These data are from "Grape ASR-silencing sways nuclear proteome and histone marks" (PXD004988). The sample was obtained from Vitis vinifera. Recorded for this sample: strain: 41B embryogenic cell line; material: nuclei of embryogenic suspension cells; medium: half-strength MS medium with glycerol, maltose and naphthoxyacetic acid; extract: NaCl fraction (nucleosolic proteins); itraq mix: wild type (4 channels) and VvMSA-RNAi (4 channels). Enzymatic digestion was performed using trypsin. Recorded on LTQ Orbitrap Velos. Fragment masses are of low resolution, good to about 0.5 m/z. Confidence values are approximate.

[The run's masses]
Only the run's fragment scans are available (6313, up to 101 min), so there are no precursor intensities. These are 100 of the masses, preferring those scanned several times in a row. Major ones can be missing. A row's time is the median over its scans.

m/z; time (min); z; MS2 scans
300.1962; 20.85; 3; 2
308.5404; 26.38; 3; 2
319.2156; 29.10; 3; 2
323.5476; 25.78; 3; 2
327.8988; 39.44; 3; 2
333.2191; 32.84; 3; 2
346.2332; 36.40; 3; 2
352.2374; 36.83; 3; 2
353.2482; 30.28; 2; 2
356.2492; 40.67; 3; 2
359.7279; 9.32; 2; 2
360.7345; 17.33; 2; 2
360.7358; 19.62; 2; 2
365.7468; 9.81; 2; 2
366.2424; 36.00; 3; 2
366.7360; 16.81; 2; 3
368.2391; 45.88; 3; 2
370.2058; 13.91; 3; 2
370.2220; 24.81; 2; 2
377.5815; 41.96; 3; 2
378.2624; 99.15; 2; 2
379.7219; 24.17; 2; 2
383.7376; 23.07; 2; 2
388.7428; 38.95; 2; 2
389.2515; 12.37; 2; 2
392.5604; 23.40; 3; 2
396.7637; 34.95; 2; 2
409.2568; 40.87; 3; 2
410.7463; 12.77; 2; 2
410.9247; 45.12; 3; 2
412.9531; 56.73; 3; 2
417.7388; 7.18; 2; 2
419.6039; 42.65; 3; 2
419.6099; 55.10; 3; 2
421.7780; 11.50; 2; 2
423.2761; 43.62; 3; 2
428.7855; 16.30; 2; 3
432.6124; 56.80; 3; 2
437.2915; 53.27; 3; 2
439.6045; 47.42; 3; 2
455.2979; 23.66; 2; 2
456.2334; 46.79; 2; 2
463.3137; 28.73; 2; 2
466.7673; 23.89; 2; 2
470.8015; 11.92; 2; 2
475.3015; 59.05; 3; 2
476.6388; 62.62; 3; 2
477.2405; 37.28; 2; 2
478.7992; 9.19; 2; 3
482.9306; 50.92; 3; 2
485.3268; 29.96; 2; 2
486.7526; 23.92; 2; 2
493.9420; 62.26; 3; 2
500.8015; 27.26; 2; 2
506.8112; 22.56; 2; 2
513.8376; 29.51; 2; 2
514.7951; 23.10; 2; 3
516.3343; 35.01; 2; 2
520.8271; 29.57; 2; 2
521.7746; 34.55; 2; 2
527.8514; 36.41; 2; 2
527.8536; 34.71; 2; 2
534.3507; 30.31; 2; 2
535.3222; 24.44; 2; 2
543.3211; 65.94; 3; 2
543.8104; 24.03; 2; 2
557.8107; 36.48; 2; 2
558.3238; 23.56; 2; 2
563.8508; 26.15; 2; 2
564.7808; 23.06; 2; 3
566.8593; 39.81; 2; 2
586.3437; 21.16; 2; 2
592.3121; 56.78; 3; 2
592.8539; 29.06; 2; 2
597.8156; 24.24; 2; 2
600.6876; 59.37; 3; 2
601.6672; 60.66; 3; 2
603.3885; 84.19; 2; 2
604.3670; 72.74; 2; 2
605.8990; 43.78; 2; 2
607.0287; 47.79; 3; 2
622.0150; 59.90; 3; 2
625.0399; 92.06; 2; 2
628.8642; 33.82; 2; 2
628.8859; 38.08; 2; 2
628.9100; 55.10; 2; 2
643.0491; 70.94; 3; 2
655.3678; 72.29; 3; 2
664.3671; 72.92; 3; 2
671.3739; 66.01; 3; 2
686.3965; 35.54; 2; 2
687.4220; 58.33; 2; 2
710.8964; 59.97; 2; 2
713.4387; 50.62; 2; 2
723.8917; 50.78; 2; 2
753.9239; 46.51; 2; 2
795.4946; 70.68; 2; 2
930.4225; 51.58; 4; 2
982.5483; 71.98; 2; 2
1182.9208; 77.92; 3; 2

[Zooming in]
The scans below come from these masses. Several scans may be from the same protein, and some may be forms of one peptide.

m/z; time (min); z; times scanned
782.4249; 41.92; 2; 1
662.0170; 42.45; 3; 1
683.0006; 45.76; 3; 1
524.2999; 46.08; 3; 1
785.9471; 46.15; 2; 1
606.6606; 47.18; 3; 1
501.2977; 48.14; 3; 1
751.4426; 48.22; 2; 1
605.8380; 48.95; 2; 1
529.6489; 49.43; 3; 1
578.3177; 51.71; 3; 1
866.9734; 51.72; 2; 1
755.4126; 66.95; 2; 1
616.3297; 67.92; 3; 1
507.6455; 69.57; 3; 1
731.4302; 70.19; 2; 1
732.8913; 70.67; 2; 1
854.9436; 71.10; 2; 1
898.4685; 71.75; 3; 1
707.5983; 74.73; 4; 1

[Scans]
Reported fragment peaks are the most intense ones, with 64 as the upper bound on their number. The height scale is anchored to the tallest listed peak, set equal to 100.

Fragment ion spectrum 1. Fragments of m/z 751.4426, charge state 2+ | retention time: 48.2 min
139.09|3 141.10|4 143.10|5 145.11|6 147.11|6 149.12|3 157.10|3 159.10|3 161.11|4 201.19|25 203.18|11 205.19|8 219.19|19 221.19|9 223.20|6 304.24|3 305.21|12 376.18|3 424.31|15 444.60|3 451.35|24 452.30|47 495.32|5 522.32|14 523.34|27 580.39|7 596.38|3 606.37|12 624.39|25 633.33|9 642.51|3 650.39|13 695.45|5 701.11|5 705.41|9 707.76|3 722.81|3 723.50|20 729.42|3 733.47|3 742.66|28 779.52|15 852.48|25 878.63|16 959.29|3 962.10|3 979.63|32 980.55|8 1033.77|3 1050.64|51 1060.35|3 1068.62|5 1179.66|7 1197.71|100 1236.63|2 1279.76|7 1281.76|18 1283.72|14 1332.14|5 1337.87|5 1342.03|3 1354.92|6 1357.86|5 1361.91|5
Best hit: (itraq8)-FATVEQAK(itraq8), firm, 99%
Identified fragments: 424.31 -> a1, 451.35 -> y1, 452.30 -> b1, 495.32 -> a2, 522.32 -> y2, 523.34 -> b2, 596.38 -> a3, 606.37 -> b3-H2O, 624.39 -> b3, 633.33 -> y3-NH3, 650.39 -> y3, 695.45 -> a4, 705.41 -> b4-H2O, 723.50 -> b4, 742.66 -> precursor-H2O++, 779.52 -> y4, 852.48 -> b5, 878.63 -> y5, 979.63 -> y6, 980.55 -> b6, 1050.64 -> y7

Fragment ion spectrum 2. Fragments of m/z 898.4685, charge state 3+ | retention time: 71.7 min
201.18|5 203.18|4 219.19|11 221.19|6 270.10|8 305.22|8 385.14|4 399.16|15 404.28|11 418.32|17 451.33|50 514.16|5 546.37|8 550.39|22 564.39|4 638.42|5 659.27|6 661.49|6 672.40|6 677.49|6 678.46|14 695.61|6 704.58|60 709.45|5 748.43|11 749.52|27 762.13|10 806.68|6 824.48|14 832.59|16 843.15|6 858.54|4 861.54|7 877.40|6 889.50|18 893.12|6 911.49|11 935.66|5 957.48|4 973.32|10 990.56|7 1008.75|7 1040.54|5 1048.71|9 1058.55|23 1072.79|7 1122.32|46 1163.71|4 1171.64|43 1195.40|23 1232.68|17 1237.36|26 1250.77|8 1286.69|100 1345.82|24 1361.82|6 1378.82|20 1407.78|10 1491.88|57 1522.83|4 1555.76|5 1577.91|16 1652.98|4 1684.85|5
Best hit: (itraq8)-VSFADSFIDPGDEIM(ox)AQVK(itraq8), good, 95%
Identified fragments: 404.28 -> b1, 451.33 -> y1, 550.39 -> y2, 638.42 -> b3, 661.49 -> y3-NH3, 678.46 -> y3, 704.58 -> y10++, 709.45 -> b4, 749.52 -> y4, 762.13 -> y11++, 824.48 -> b5, 843.15 -> b13++, 911.49 -> b6, 935.66 -> y14++, 973.32 -> b15++, 1008.75 -> b16++, 1040.54 -> b7-H2O, 1058.55 -> b7, 1072.79 -> b17++, 1122.32 -> b18++, 1171.64 -> b8, 1286.69 -> b9, 1407.78 -> y10, 1522.83 -> y11, 1555.76 -> b12, 1684.85 -> b13

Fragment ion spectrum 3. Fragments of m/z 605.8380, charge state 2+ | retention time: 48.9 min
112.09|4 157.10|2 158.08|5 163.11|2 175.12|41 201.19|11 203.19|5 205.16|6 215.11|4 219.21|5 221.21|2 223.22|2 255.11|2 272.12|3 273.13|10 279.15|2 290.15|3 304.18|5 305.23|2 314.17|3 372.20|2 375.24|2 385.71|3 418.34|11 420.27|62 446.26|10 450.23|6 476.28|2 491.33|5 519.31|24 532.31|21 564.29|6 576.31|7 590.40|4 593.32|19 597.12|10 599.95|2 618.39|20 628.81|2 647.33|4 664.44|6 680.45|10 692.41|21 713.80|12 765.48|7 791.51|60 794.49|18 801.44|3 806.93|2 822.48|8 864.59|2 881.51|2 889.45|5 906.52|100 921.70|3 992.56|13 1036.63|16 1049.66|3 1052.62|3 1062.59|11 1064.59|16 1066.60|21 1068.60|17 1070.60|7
Best hit: (itraq8)-DVVFGVDR, firm, 99%
Identified fragments: 157.10 -> y1-H2O, 158.08 -> y1-NH3, 175.12 -> y1, 272.12 -> y2-H2O, 273.13 -> y2-NH3, 290.15 -> y2, 372.20 -> y3-NH3, 420.27 -> b1, 446.26 -> y4, 491.33 -> a2, 519.31 -> b2, 576.31 -> y5-NH3, 590.40 -> a3, 593.32 -> y5, 597.12 -> precursor-H2O++, 618.39 -> b3, 692.41 -> y6, 765.48 -> b4, 791.51 -> y7, 794.49 -> a5, 822.48 -> b5, 921.70 -> b6, 1036.63 -> b7

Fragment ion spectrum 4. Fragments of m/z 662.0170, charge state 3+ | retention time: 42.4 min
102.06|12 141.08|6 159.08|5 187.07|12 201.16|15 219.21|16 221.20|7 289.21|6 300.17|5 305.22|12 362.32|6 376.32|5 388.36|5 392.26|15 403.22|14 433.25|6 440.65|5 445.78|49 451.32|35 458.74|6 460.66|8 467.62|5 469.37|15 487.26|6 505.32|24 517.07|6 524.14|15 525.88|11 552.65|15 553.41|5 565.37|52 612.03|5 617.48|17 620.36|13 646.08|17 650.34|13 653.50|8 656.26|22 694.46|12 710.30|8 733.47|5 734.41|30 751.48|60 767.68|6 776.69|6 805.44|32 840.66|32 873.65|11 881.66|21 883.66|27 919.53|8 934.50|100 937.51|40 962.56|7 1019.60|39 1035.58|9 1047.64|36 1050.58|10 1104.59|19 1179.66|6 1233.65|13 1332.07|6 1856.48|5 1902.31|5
Best hit: (itraq8)-SIN(deam)NAELGEGENK(itraq8), good, 95%
Identified fragments: 376.32 -> y4++, 392.26 -> b1, 403.22 -> b5++, 433.25 -> y1-H2O, 440.65 -> y5++, 451.32 -> y1, 458.74 -> b6-H2O++, 467.62 -> b6++, 469.37 -> y6++, 487.26 -> b2-H2O, 505.32 -> b2, 524.14 -> b7++, 525.88 -> y7++, 552.65 -> b8++, 565.37 -> y2, 617.48 -> b9++, 620.36 -> b3, 646.08 -> b10++, 656.26 -> precursor-H2O+++, 694.46 -> y3, 710.30 -> b11++, 733.47 -> y4-H2O, 734.41 -> b4, 751.48 -> y4, 767.68 -> b12++, 805.44 -> b5, 919.53 -> y6-H2O, 934.50 -> b6, 937.51 -> y6, 1047.64 -> b7, 1050.58 -> y7, 1104.59 -> b8, 1179.66 -> y8, 1233.65 -> b9

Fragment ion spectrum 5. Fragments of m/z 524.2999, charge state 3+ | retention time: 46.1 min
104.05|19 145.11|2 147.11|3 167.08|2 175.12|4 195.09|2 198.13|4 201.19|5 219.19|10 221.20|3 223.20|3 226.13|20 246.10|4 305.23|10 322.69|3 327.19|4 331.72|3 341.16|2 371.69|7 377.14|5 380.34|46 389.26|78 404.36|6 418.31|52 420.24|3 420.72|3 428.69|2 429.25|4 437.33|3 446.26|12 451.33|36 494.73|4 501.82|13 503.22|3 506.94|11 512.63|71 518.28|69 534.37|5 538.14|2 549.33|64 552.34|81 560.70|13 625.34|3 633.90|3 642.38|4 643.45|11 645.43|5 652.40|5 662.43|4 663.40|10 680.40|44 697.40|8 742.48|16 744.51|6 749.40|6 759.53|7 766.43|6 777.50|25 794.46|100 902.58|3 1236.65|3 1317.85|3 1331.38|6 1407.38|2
Best hit: (itraq8)-LMMNPQTK(itraq8), firm, 99%
Identified fragments: 104.05 -> imm(M), 226.13 -> y1++, 380.34 -> y4-H2O++, 389.26 -> y4++, 418.31 -> b1, 446.26 -> y5++ or b5++, 451.33 -> y1, 518.28 -> precursor-H2O+++, 534.37 -> y2-H2O, 549.33 -> b2, 552.34 -> y2, 560.70 -> b7++, 652.40 -> a3, 663.40 -> y3-NH3, 680.40 -> y3 or b3, 777.50 -> y4, 794.46 -> b4

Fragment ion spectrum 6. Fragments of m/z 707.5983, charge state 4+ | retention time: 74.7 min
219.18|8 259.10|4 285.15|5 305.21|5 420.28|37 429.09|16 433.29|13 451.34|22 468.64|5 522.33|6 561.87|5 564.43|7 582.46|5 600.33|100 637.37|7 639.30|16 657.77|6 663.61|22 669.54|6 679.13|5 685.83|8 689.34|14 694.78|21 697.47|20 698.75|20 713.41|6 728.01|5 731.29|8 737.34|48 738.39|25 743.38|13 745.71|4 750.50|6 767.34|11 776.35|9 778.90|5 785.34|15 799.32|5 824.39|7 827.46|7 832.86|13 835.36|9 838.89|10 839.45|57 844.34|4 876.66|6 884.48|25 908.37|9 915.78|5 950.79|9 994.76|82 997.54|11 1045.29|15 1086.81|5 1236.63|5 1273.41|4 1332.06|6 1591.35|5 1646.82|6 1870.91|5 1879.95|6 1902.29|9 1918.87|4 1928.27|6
Best hit: (itraq8)-QC(mmts)GVTPSQDSDTLFLGNIC(mmts)K(itraq8) picked at isotope +1, firm, 99%
Identified fragments: 420.28 -> b5++, 433.29 -> b1, 451.34 -> y1, 600.33 -> y2, 639.30 -> b3, 713.41 -> y3, 737.34 -> y10++, 776.35 -> b12-H2O++, 785.34 -> b12++, 827.46 -> y4, 832.86 -> b13-H2O++, 838.89 -> y12++, 839.45 -> b5, 884.48 -> y5, 994.76 -> y15++, 997.54 -> y6, 1045.29 -> y16++

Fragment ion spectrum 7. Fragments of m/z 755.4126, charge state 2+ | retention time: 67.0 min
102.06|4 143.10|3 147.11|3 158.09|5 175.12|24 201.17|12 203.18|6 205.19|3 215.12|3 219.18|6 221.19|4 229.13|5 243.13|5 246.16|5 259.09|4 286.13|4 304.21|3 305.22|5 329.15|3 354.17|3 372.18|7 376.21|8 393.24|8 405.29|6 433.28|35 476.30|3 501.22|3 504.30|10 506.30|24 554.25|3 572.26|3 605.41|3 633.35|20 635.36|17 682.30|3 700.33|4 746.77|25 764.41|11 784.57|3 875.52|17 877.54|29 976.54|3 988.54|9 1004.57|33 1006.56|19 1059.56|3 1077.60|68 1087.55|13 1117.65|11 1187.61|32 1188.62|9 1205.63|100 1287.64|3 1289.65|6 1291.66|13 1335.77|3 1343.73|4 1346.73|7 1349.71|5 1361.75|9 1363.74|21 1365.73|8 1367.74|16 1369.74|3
Best hit: (itraq8)-QAELEEIFAR, firm, 99%
Identified fragments: 158.09 -> y1-NH3, 175.12 -> y1, 229.13 -> y2-NH3, 246.16 -> y2, 376.21 -> y3-NH3, 393.24 -> y3, 405.29 -> a1, 433.28 -> b1, 476.30 -> a2, 504.30 -> b2, 506.30 -> y4, 605.41 -> a3, 633.35 -> b3, 635.36 -> y5, 764.41 -> y6, 875.52 -> b5, 877.54 -> y7, 976.54 -> a6, 988.54 -> y8-H2O, 1004.57 -> b6, 1006.56 -> y8, 1059.56 -> y9-H2O, 1077.60 -> y9, 1117.65 -> b7, 1335.77 -> b9

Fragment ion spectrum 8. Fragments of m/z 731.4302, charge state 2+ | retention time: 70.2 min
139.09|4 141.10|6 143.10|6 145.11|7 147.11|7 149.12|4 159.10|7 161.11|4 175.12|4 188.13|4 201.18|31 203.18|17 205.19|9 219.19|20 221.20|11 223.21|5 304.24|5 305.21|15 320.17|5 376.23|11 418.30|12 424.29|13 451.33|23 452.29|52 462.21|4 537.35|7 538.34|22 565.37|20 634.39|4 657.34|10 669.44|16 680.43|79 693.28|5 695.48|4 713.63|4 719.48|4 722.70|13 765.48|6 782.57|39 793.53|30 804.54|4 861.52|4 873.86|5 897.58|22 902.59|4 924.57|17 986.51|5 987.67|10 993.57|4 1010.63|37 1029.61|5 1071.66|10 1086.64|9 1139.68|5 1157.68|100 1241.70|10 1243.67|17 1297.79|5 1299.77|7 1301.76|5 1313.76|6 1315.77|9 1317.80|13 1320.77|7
Best hit: (itraq8)-FLDLMSK(itraq8), firm, 98%
Identified fragments: 424.29 -> a1, 451.33 -> y1, 452.29 -> b1, 537.35 -> a2, 538.34 -> y2, 565.37 -> b2, 669.44 -> y3, 680.43 -> b3, 722.70 -> precursor-H2O++, 782.57 -> y4, 793.53 -> b4, 897.58 -> y5, 924.57 -> b5, 1010.63 -> y6

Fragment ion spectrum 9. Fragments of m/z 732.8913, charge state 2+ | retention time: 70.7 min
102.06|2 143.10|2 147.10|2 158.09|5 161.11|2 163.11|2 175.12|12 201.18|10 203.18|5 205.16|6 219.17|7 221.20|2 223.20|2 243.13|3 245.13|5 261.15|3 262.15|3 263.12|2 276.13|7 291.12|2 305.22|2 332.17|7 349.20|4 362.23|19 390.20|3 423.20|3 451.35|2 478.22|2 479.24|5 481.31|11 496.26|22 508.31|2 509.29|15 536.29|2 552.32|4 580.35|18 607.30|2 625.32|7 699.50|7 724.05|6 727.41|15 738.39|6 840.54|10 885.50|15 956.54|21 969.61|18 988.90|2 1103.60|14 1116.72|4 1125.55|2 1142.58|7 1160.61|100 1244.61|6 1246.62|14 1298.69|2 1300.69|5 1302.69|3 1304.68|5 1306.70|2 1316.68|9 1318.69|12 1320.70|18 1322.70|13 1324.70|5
Best hit: (itraq8)-GFAFLEFSSR, firm, 99%
Identified fragments: 158.09 -> y1-NH3, 175.12 -> y1, 245.13 -> y2-NH3, 262.15 -> y2, 332.17 -> y3-NH3, 349.20 -> y3, 362.23 -> b1, 478.22 -> y4-H2O, 479.24 -> y4-NH3, 481.31 -> a2, 496.26 -> y4, 509.29 -> b2, 580.35 -> b3, 607.30 -> y5-H2O, 625.32 -> y5, 699.50 -> a4, 724.05 -> precursor-H2O++, 727.41 -> b4, 738.39 -> y6, 840.54 -> b5, 885.50 -> y7, 956.54 -> y8, 969.61 -> b6, 1103.60 -> y9, 1116.72 -> b7

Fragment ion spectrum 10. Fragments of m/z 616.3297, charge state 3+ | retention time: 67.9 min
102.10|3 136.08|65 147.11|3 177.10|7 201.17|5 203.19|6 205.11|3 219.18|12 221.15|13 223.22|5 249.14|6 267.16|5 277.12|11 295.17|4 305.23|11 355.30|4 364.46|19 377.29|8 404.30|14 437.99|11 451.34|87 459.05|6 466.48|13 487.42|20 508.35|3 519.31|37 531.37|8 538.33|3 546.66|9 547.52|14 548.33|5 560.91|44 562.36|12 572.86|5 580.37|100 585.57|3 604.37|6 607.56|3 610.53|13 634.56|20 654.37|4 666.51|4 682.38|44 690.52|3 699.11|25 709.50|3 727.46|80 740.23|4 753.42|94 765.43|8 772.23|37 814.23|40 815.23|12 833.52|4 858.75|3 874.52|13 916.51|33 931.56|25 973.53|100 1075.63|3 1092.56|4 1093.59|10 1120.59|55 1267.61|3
Best hit: (itraq8)-VDYAYGFFEK(itraq8), firm, 99%
Identified fragments: 136.08 -> imm(Y), 364.46 -> y3++, 404.30 -> b1, 437.99 -> y4++, 451.34 -> y1, 466.48 -> y5++, 487.42 -> b6++, 519.31 -> b2, 560.91 -> b7++, 562.36 -> y2-H2O, 580.37 -> y2, 610.53 -> precursor-H2O+++, 634.56 -> b8++, 654.37 -> a3, 682.38 -> b3, 699.11 -> b9++, 709.50 -> y3-H2O, 727.46 -> y3, 753.42 -> b4, 874.52 -> y4, 916.51 -> b5, 931.56 -> y5, 973.53 -> b6, 1120.59 -> b7, 1267.61 -> b8

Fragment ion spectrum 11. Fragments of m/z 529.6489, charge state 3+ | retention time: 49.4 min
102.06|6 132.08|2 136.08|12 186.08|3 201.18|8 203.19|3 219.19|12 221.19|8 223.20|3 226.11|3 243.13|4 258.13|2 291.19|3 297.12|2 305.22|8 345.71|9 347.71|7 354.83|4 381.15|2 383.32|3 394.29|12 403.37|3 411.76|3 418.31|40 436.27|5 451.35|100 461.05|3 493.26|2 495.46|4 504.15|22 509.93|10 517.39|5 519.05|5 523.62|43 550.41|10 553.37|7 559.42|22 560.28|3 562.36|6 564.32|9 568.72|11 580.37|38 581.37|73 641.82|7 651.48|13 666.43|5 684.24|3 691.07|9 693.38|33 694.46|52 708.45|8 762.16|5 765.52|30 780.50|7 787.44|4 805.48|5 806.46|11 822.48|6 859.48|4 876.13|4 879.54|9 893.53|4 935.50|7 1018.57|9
Best hit: (itraq8)-LYLANQEK(itraq8), firm, 99%
Identified fragments: 136.08 -> imm(Y), 354.83 -> y3++, 383.32 -> b4++, 411.76 -> y4++, 418.31 -> b1, 451.35 -> y1, 504.15 -> y6++ or b6++, 523.62 -> precursor-H2O+++, 553.37 -> a2, 562.36 -> y2-H2O, 564.32 -> b2-NH3, 568.72 -> b7++, 580.37 -> y2, 581.37 -> b2, 666.43 -> a3, 694.46 -> b3, 708.45 -> y3, 765.52 -> b4, 805.48 -> y4-NH3, 822.48 -> y4, 879.54 -> b5, 893.53 -> y5

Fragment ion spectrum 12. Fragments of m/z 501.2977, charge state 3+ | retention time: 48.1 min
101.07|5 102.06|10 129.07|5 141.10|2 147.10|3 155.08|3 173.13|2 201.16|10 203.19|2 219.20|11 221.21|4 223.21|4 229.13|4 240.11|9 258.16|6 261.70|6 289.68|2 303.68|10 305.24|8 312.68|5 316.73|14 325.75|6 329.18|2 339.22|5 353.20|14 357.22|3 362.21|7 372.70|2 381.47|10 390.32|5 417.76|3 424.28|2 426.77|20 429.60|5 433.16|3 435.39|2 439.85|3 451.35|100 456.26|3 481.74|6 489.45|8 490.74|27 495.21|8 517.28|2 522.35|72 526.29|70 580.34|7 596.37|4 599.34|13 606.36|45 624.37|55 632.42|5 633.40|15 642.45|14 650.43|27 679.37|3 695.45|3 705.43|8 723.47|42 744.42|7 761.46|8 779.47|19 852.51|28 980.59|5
The same neutral mass as scan 1, at another charge and at about the same time. Shared peaks include scan 1's b3, b4, b5, b6, y1, y2, y3 and y4.
Best hit: (itraq8)-FATVEQAK(itraq8), firm, 99%
Identified fragments: 261.70 -> y2++, 325.75 -> y3++, 353.20 -> b4-H2O++, 362.21 -> b4++, 381.47 -> y4-H2O++, 390.32 -> y4++, 417.76 -> b5-H2O++, 424.28 -> a1, 426.77 -> b5++, 439.85 -> y5++, 451.35 -> y1, 490.74 -> b6++ or y6++, 522.35 -> y2, 526.29 -> b7++ or y7++, 596.37 -> a3, 606.36 -> b3-H2O, 624.37 -> b3, 632.42 -> y3-H2O, 633.40 -> y3-NH3, 650.43 -> y3, 705.43 -> b4-H2O, 723.47 -> b4, 761.46 -> y4-H2O, 779.47 -> y4, 852.51 -> b5, 980.59 -> b6

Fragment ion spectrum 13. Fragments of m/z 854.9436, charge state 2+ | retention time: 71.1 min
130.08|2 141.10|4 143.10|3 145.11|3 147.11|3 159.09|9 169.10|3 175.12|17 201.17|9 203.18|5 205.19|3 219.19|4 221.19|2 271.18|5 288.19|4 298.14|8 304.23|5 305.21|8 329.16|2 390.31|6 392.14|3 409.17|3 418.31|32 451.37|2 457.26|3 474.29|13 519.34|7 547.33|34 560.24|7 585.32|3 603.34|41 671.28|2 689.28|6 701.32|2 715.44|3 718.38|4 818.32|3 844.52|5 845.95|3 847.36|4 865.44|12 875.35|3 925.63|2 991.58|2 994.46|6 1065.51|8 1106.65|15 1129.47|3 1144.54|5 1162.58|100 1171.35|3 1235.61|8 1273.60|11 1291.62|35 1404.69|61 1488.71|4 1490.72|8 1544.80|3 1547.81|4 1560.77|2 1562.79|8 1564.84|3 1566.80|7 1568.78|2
Best hit: (itraq8)-LEPAEFDEWIR, firm, 99%
Identified fragments: 159.09 -> imm(W), 175.12 -> y1, 271.18 -> y2-NH3, 288.19 -> y2, 390.31 -> a1, 418.31 -> b1, 457.26 -> y3-NH3, 474.29 -> y3, 519.34 -> a2, 547.33 -> b2, 585.32 -> y4-H2O, 603.34 -> y4, 701.32 -> y5-NH3, 715.44 -> b4, 718.38 -> y5, 844.52 -> b5, 845.95 -> precursor-H2O++, 847.36 -> y6-H2O, 865.44 -> y6, 991.58 -> b6, 994.46 -> y7, 1065.51 -> y8, 1106.65 -> b7, 1144.54 -> y9-H2O, 1162.58 -> y9, 1235.61 -> b8, 1273.60 -> y10-H2O, 1291.62 -> y10

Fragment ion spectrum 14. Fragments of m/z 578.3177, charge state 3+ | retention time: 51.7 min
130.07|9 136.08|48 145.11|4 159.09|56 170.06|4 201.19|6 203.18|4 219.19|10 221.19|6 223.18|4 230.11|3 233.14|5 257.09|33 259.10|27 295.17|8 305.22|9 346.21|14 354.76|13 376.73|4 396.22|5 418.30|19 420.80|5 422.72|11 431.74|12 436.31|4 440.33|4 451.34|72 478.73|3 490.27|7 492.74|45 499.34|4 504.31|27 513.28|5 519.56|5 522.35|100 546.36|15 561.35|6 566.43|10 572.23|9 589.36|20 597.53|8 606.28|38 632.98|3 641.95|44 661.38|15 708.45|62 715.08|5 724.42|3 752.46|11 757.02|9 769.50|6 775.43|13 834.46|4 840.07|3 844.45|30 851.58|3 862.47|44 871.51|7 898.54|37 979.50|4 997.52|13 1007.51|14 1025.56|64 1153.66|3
Best hit: (itraq8)-LQDNSYWAK(itraq8), firm, 99%
Identified fragments: 136.08 -> imm(Y), 159.09 -> imm(W), 354.76 -> y3++, 418.30 -> b1, 422.72 -> b5-H2O++, 431.74 -> b5++, 436.31 -> y4++, 451.34 -> y1, 504.31 -> y2-H2O or b6-H2O++, 513.28 -> b6++, 522.35 -> y2, 546.36 -> b2, 572.23 -> precursor-H2O+++, 597.53 -> b7-H2O++, 606.28 -> b7++, 632.98 -> b8-H2O++, 641.95 -> b8++, 661.38 -> b3, 708.45 -> y3, 775.43 -> b4, 844.45 -> b5-H2O, 862.47 -> b5, 871.51 -> y4, 997.52 -> a6, 1007.51 -> b6-H2O, 1025.56 -> b6

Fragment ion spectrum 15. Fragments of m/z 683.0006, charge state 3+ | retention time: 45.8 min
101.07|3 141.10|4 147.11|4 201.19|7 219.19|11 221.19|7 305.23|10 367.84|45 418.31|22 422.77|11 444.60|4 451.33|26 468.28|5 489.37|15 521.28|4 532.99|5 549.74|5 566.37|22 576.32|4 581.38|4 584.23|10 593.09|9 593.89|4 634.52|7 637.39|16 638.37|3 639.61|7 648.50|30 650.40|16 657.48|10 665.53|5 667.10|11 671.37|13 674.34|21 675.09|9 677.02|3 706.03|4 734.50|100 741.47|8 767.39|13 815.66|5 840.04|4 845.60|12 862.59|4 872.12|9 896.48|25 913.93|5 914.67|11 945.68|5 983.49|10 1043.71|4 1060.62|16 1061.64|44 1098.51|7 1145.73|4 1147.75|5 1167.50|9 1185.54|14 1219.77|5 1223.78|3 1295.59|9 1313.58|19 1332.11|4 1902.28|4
Best hit: (itraq8)-LAC(mmts)EESN(deam)SQPADK(itraq8), firm, 99%
Identified fragments: 367.84 -> y4++, 418.31 -> b1, 451.33 -> y1, 489.37 -> b2, 532.99 -> y7++, 549.74 -> b7++, 566.37 -> y2, 576.32 -> y8++, 584.23 -> b8-H2O++, 593.09 -> b8++, 637.39 -> y3, 638.37 -> b3, 648.50 -> b9-H2O++, 657.48 -> b9++, 677.02 -> precursor-H2O+++, 734.50 -> y4, 741.47 -> b11++, 767.39 -> b4, 815.66 -> y12++, 862.59 -> y5, 896.48 -> b5, 983.49 -> b6, 1098.51 -> b7, 1167.50 -> b8-H2O, 1185.54 -> b8, 1295.59 -> b9-H2O, 1313.58 -> b9

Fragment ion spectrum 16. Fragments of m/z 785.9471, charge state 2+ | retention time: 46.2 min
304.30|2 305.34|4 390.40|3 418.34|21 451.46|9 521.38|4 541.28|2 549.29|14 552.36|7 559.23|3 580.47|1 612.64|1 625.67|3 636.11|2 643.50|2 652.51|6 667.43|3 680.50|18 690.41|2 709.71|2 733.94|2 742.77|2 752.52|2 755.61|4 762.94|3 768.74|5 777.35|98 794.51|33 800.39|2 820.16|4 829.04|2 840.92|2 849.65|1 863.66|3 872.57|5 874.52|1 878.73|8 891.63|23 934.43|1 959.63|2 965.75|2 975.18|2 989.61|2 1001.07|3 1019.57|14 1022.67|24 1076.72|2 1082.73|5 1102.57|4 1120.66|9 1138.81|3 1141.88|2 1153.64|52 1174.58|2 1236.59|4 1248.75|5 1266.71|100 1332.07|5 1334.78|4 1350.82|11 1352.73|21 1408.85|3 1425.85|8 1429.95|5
The same neutral mass as scan 5, at another charge and at about the same time. Recurring here: that scan's b1, b2, b4, y1 and y2.
Best hit: (itraq8)-LMMNPQTK(itraq8), firm, 99%
Identified fragments: 390.40 -> a1, 418.34 -> b1, 451.46 -> y1, 521.38 -> a2, 549.29 -> b2, 552.36 -> y2, 652.51 -> a3, 680.50 -> y3 or b3, 777.35 -> precursor-H2O++, 794.51 -> b4, 891.63 -> y5, 1019.57 -> b6, 1022.67 -> y6, 1102.57 -> b7-H2O, 1120.66 -> b7, 1153.64 -> y7

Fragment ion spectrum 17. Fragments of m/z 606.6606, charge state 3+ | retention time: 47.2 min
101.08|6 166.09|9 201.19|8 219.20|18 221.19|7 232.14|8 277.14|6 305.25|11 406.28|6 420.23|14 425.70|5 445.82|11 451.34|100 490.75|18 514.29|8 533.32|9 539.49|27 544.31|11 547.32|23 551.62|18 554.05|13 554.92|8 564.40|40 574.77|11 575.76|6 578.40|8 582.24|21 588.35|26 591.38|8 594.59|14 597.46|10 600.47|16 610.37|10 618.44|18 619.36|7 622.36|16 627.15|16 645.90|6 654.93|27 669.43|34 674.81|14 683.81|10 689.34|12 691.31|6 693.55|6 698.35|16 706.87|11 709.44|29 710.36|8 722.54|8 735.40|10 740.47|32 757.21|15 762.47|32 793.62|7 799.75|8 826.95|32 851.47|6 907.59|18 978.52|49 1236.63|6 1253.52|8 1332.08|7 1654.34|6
Best hit: (itraq8)-DLSDDQVASMK(itraq8) picked at isotope +1, good, 90%
Identified fragments: 420.23 -> b1 or y5++, 425.70 -> b5++, 451.34 -> y1, 533.32 -> b2, 539.49 -> b7++, 564.40 -> y2-H2O, 574.77 -> b8++, 600.47 -> precursor-H2O+++, 618.44 -> b9++, 669.43 -> y3, 674.81 -> b10-H2O++, 683.81 -> b10++, 722.54 -> y4-H2O, 735.40 -> b4, 740.47 -> y4, 978.52 -> b6

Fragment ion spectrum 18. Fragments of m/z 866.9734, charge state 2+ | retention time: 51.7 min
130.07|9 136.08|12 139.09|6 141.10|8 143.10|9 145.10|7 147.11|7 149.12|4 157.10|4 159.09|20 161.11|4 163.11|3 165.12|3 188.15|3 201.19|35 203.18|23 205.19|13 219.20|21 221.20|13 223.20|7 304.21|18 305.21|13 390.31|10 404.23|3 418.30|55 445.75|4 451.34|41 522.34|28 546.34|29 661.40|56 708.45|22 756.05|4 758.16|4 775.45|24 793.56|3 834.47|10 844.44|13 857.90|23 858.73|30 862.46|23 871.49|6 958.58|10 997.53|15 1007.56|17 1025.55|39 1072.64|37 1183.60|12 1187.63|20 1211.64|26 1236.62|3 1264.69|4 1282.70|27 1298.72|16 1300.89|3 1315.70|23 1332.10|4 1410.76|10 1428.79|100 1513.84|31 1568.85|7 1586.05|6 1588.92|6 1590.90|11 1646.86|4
The same neutral mass as scan 14, in a different charge state and at about the same time. Shared peaks include that scan's b3, b4, b5, b6, y1, y2, y3 and y4.
Best hit: (itraq8)-LQDNSYWAK(itraq8), firm, 99%
Identified fragments: 136.08 -> imm(Y), 159.09 -> imm(W), 390.31 -> a1, 418.30 -> b1, 451.34 -> y1, 522.34 -> y2, 546.34 -> b2, 661.40 -> b3, 708.45 -> y3, 775.45 -> b4, 834.47 -> a5, 844.44 -> b5-H2O, 857.90 -> precursor-H2O++, 862.46 -> b5, 871.49 -> y4, 958.58 -> y5, 997.53 -> a6, 1007.56 -> b6-H2O, 1025.55 -> b6, 1072.64 -> y6, 1183.60 -> a7, 1187.63 -> y7, 1211.64 -> b7, 1264.69 -> b8-H2O, 1282.70 -> b8, 1298.72 -> y8-NH3, 1315.70 -> y8

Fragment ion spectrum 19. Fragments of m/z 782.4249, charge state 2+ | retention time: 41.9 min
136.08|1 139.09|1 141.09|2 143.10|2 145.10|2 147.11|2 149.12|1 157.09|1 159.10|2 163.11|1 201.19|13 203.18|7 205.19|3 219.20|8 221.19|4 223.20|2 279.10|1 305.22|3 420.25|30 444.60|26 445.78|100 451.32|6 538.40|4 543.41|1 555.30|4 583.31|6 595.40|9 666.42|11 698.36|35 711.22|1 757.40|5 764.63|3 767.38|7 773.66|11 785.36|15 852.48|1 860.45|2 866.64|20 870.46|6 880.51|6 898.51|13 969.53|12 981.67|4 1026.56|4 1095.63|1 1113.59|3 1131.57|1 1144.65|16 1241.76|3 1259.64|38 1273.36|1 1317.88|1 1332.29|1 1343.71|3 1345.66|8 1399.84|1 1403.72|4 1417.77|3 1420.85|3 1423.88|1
Best hit: (itraq8)-DYDSIAGSK(itraq8), firm, 98%
Identified fragments: 136.08 -> imm(Y), 420.25 -> b1, 451.32 -> y1, 538.40 -> y2, 555.30 -> a2, 583.31 -> b2, 595.40 -> y3, 666.42 -> y4, 698.36 -> b3, 757.40 -> a4, 767.38 -> b4-H2O, 773.66 -> precursor-H2O++, 785.36 -> b4, 866.64 -> y6, 870.46 -> a5, 880.51 -> b5-H2O, 898.51 -> b5, 969.53 -> b6, 981.67 -> y7, 1026.56 -> b7, 1113.59 -> b8, 1144.65 -> y8

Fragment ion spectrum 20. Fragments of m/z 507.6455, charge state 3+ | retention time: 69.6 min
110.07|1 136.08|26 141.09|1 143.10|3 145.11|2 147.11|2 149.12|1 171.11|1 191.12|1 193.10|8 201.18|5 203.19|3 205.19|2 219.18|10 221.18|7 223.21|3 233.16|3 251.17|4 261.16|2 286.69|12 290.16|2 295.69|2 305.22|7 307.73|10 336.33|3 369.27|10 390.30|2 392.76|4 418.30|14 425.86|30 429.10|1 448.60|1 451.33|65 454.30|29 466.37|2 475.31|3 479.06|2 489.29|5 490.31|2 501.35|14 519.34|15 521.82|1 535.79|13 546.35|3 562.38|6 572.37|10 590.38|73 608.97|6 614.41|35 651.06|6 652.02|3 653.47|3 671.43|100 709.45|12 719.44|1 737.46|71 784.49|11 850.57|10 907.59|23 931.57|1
Best hit: (itraq8)-LTAFLGYK(itraq8), firm, 99%
Identified fragments: 136.08 -> imm(Y), 307.73 -> y2++, 336.33 -> y3++, 369.27 -> b4++, 392.76 -> y4++, 418.30 -> b1, 425.86 -> b5++, 451.33 -> y1, 454.30 -> b6++, 501.35 -> b2-H2O, 519.34 -> b2, 535.79 -> b7++, 562.38 -> a3, 572.37 -> b3-H2O, 590.38 -> b3, 614.41 -> y2, 653.47 -> y3-H2O, 671.43 -> y3, 709.45 -> a4, 737.46 -> b4, 784.49 -> y4, 850.57 -> b5, 907.59 -> b6, 931.57 -> y5

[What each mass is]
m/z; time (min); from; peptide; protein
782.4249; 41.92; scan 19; (itraq8)-DYDSIAGSK(itraq8); RRM domain-containing protein (D7SM13)
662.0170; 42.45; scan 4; (itraq8)-SIN(deam)NAELGEGENK(itraq8); RRM domain-containing protein (D7SM13)
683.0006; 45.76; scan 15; (itraq8)-LAC(mmts)EESN(deam)SQPADK(itraq8); Uncharacterized protein (A5C3Y6)
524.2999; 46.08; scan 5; (itraq8)-LMMNPQTK(itraq8); RRM domain-containing protein (D7SM13)
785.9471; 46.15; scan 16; (itraq8)-LMMNPQTK(itraq8); RRM domain-containing protein (D7SM13)
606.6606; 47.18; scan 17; (itraq8)-DLSDDQVASMK(itraq8) picked at isotope +1; EF-hand domain-containing protein (A0ABY9BHK5)
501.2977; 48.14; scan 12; (itraq8)-FATVEQAK(itraq8); RRM domain-containing protein (D7SM13)
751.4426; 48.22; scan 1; (itraq8)-FATVEQAK(itraq8); RRM domain-containing protein (D7SM13)
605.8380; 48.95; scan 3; (itraq8)-DVVFGVDR; RRM domain-containing protein (D7SM13)
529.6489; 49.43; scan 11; (itraq8)-LYLANQEK(itraq8); Clathrin light chain 1 (A0A438JHM1)
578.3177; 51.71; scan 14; (itraq8)-LQDNSYWAK(itraq8); Uncharacterized protein (A5C3Y6)
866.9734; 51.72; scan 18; (itraq8)-LQDNSYWAK(itraq8); Uncharacterized protein (A5C3Y6)
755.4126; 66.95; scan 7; (itraq8)-QAELEEIFAR; 65-kDa microtubule-associated protein 1 (A5AW68)
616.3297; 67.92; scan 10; (itraq8)-VDYAYGFFEK(itraq8); 60S ribosomal protein L3 (A0ABY9DVJ9)
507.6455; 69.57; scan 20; (itraq8)-LTAFLGYK(itraq8); 60S ribosomal protein L3 (A0ABY9DVJ9)
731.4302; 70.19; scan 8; (itraq8)-FLDLMSK(itraq8); EF-hand domain-containing protein (A0ABY9BHK5)
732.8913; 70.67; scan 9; (itraq8)-GFAFLEFSSR; RRM domain-containing protein (D7SM13)
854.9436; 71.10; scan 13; (itraq8)-LEPAEFDEWIR; EF-hand domain-containing protein (A0ABY9BHK5)
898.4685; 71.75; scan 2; (itraq8)-VSFADSFIDPGDEIM(ox)AQVK(itraq8); RRM domain-containing protein (D7SM13)
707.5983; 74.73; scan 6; (itraq8)-QC(mmts)GVTPSQDSDTLFLGNIC(mmts)K(itraq8) picked at isotope +1; RRM domain-containing protein (D7SM13)

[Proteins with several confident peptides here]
- Scans 1, 2, 3, 4, 5, 6, 9, 12, 16 and 19: 8 peptides of RRM domain-containing protein (VIT_15s0021g01160, D7SM13). These scans cover residues 263-270, 280-287, 302-321, 357-366, 380-387, 391-409, 469-481 and 671-679 of its 812 residues.
- Scans 8, 13 and 17: 3 peptides of EF-hand domain-containing protein (VitviT2T_002143, A0ABY9BHK5). These scans cover residues 4-14, 67-73 and 115-125 of its 147 residues.
- Scans 10 and 20: 2 peptides of 60S ribosomal protein L3 (VitviT2T_028474, A0ABY9DVJ9). These scans cover residues 270-277 and 422-431 of its 616 residues.
- Scans 14, 15 and 18: 2 peptides of Uncharacterized protein (VITISV_015753, A5C3Y6). These scans cover residues 747-759 and 842-850 of its 902 residues.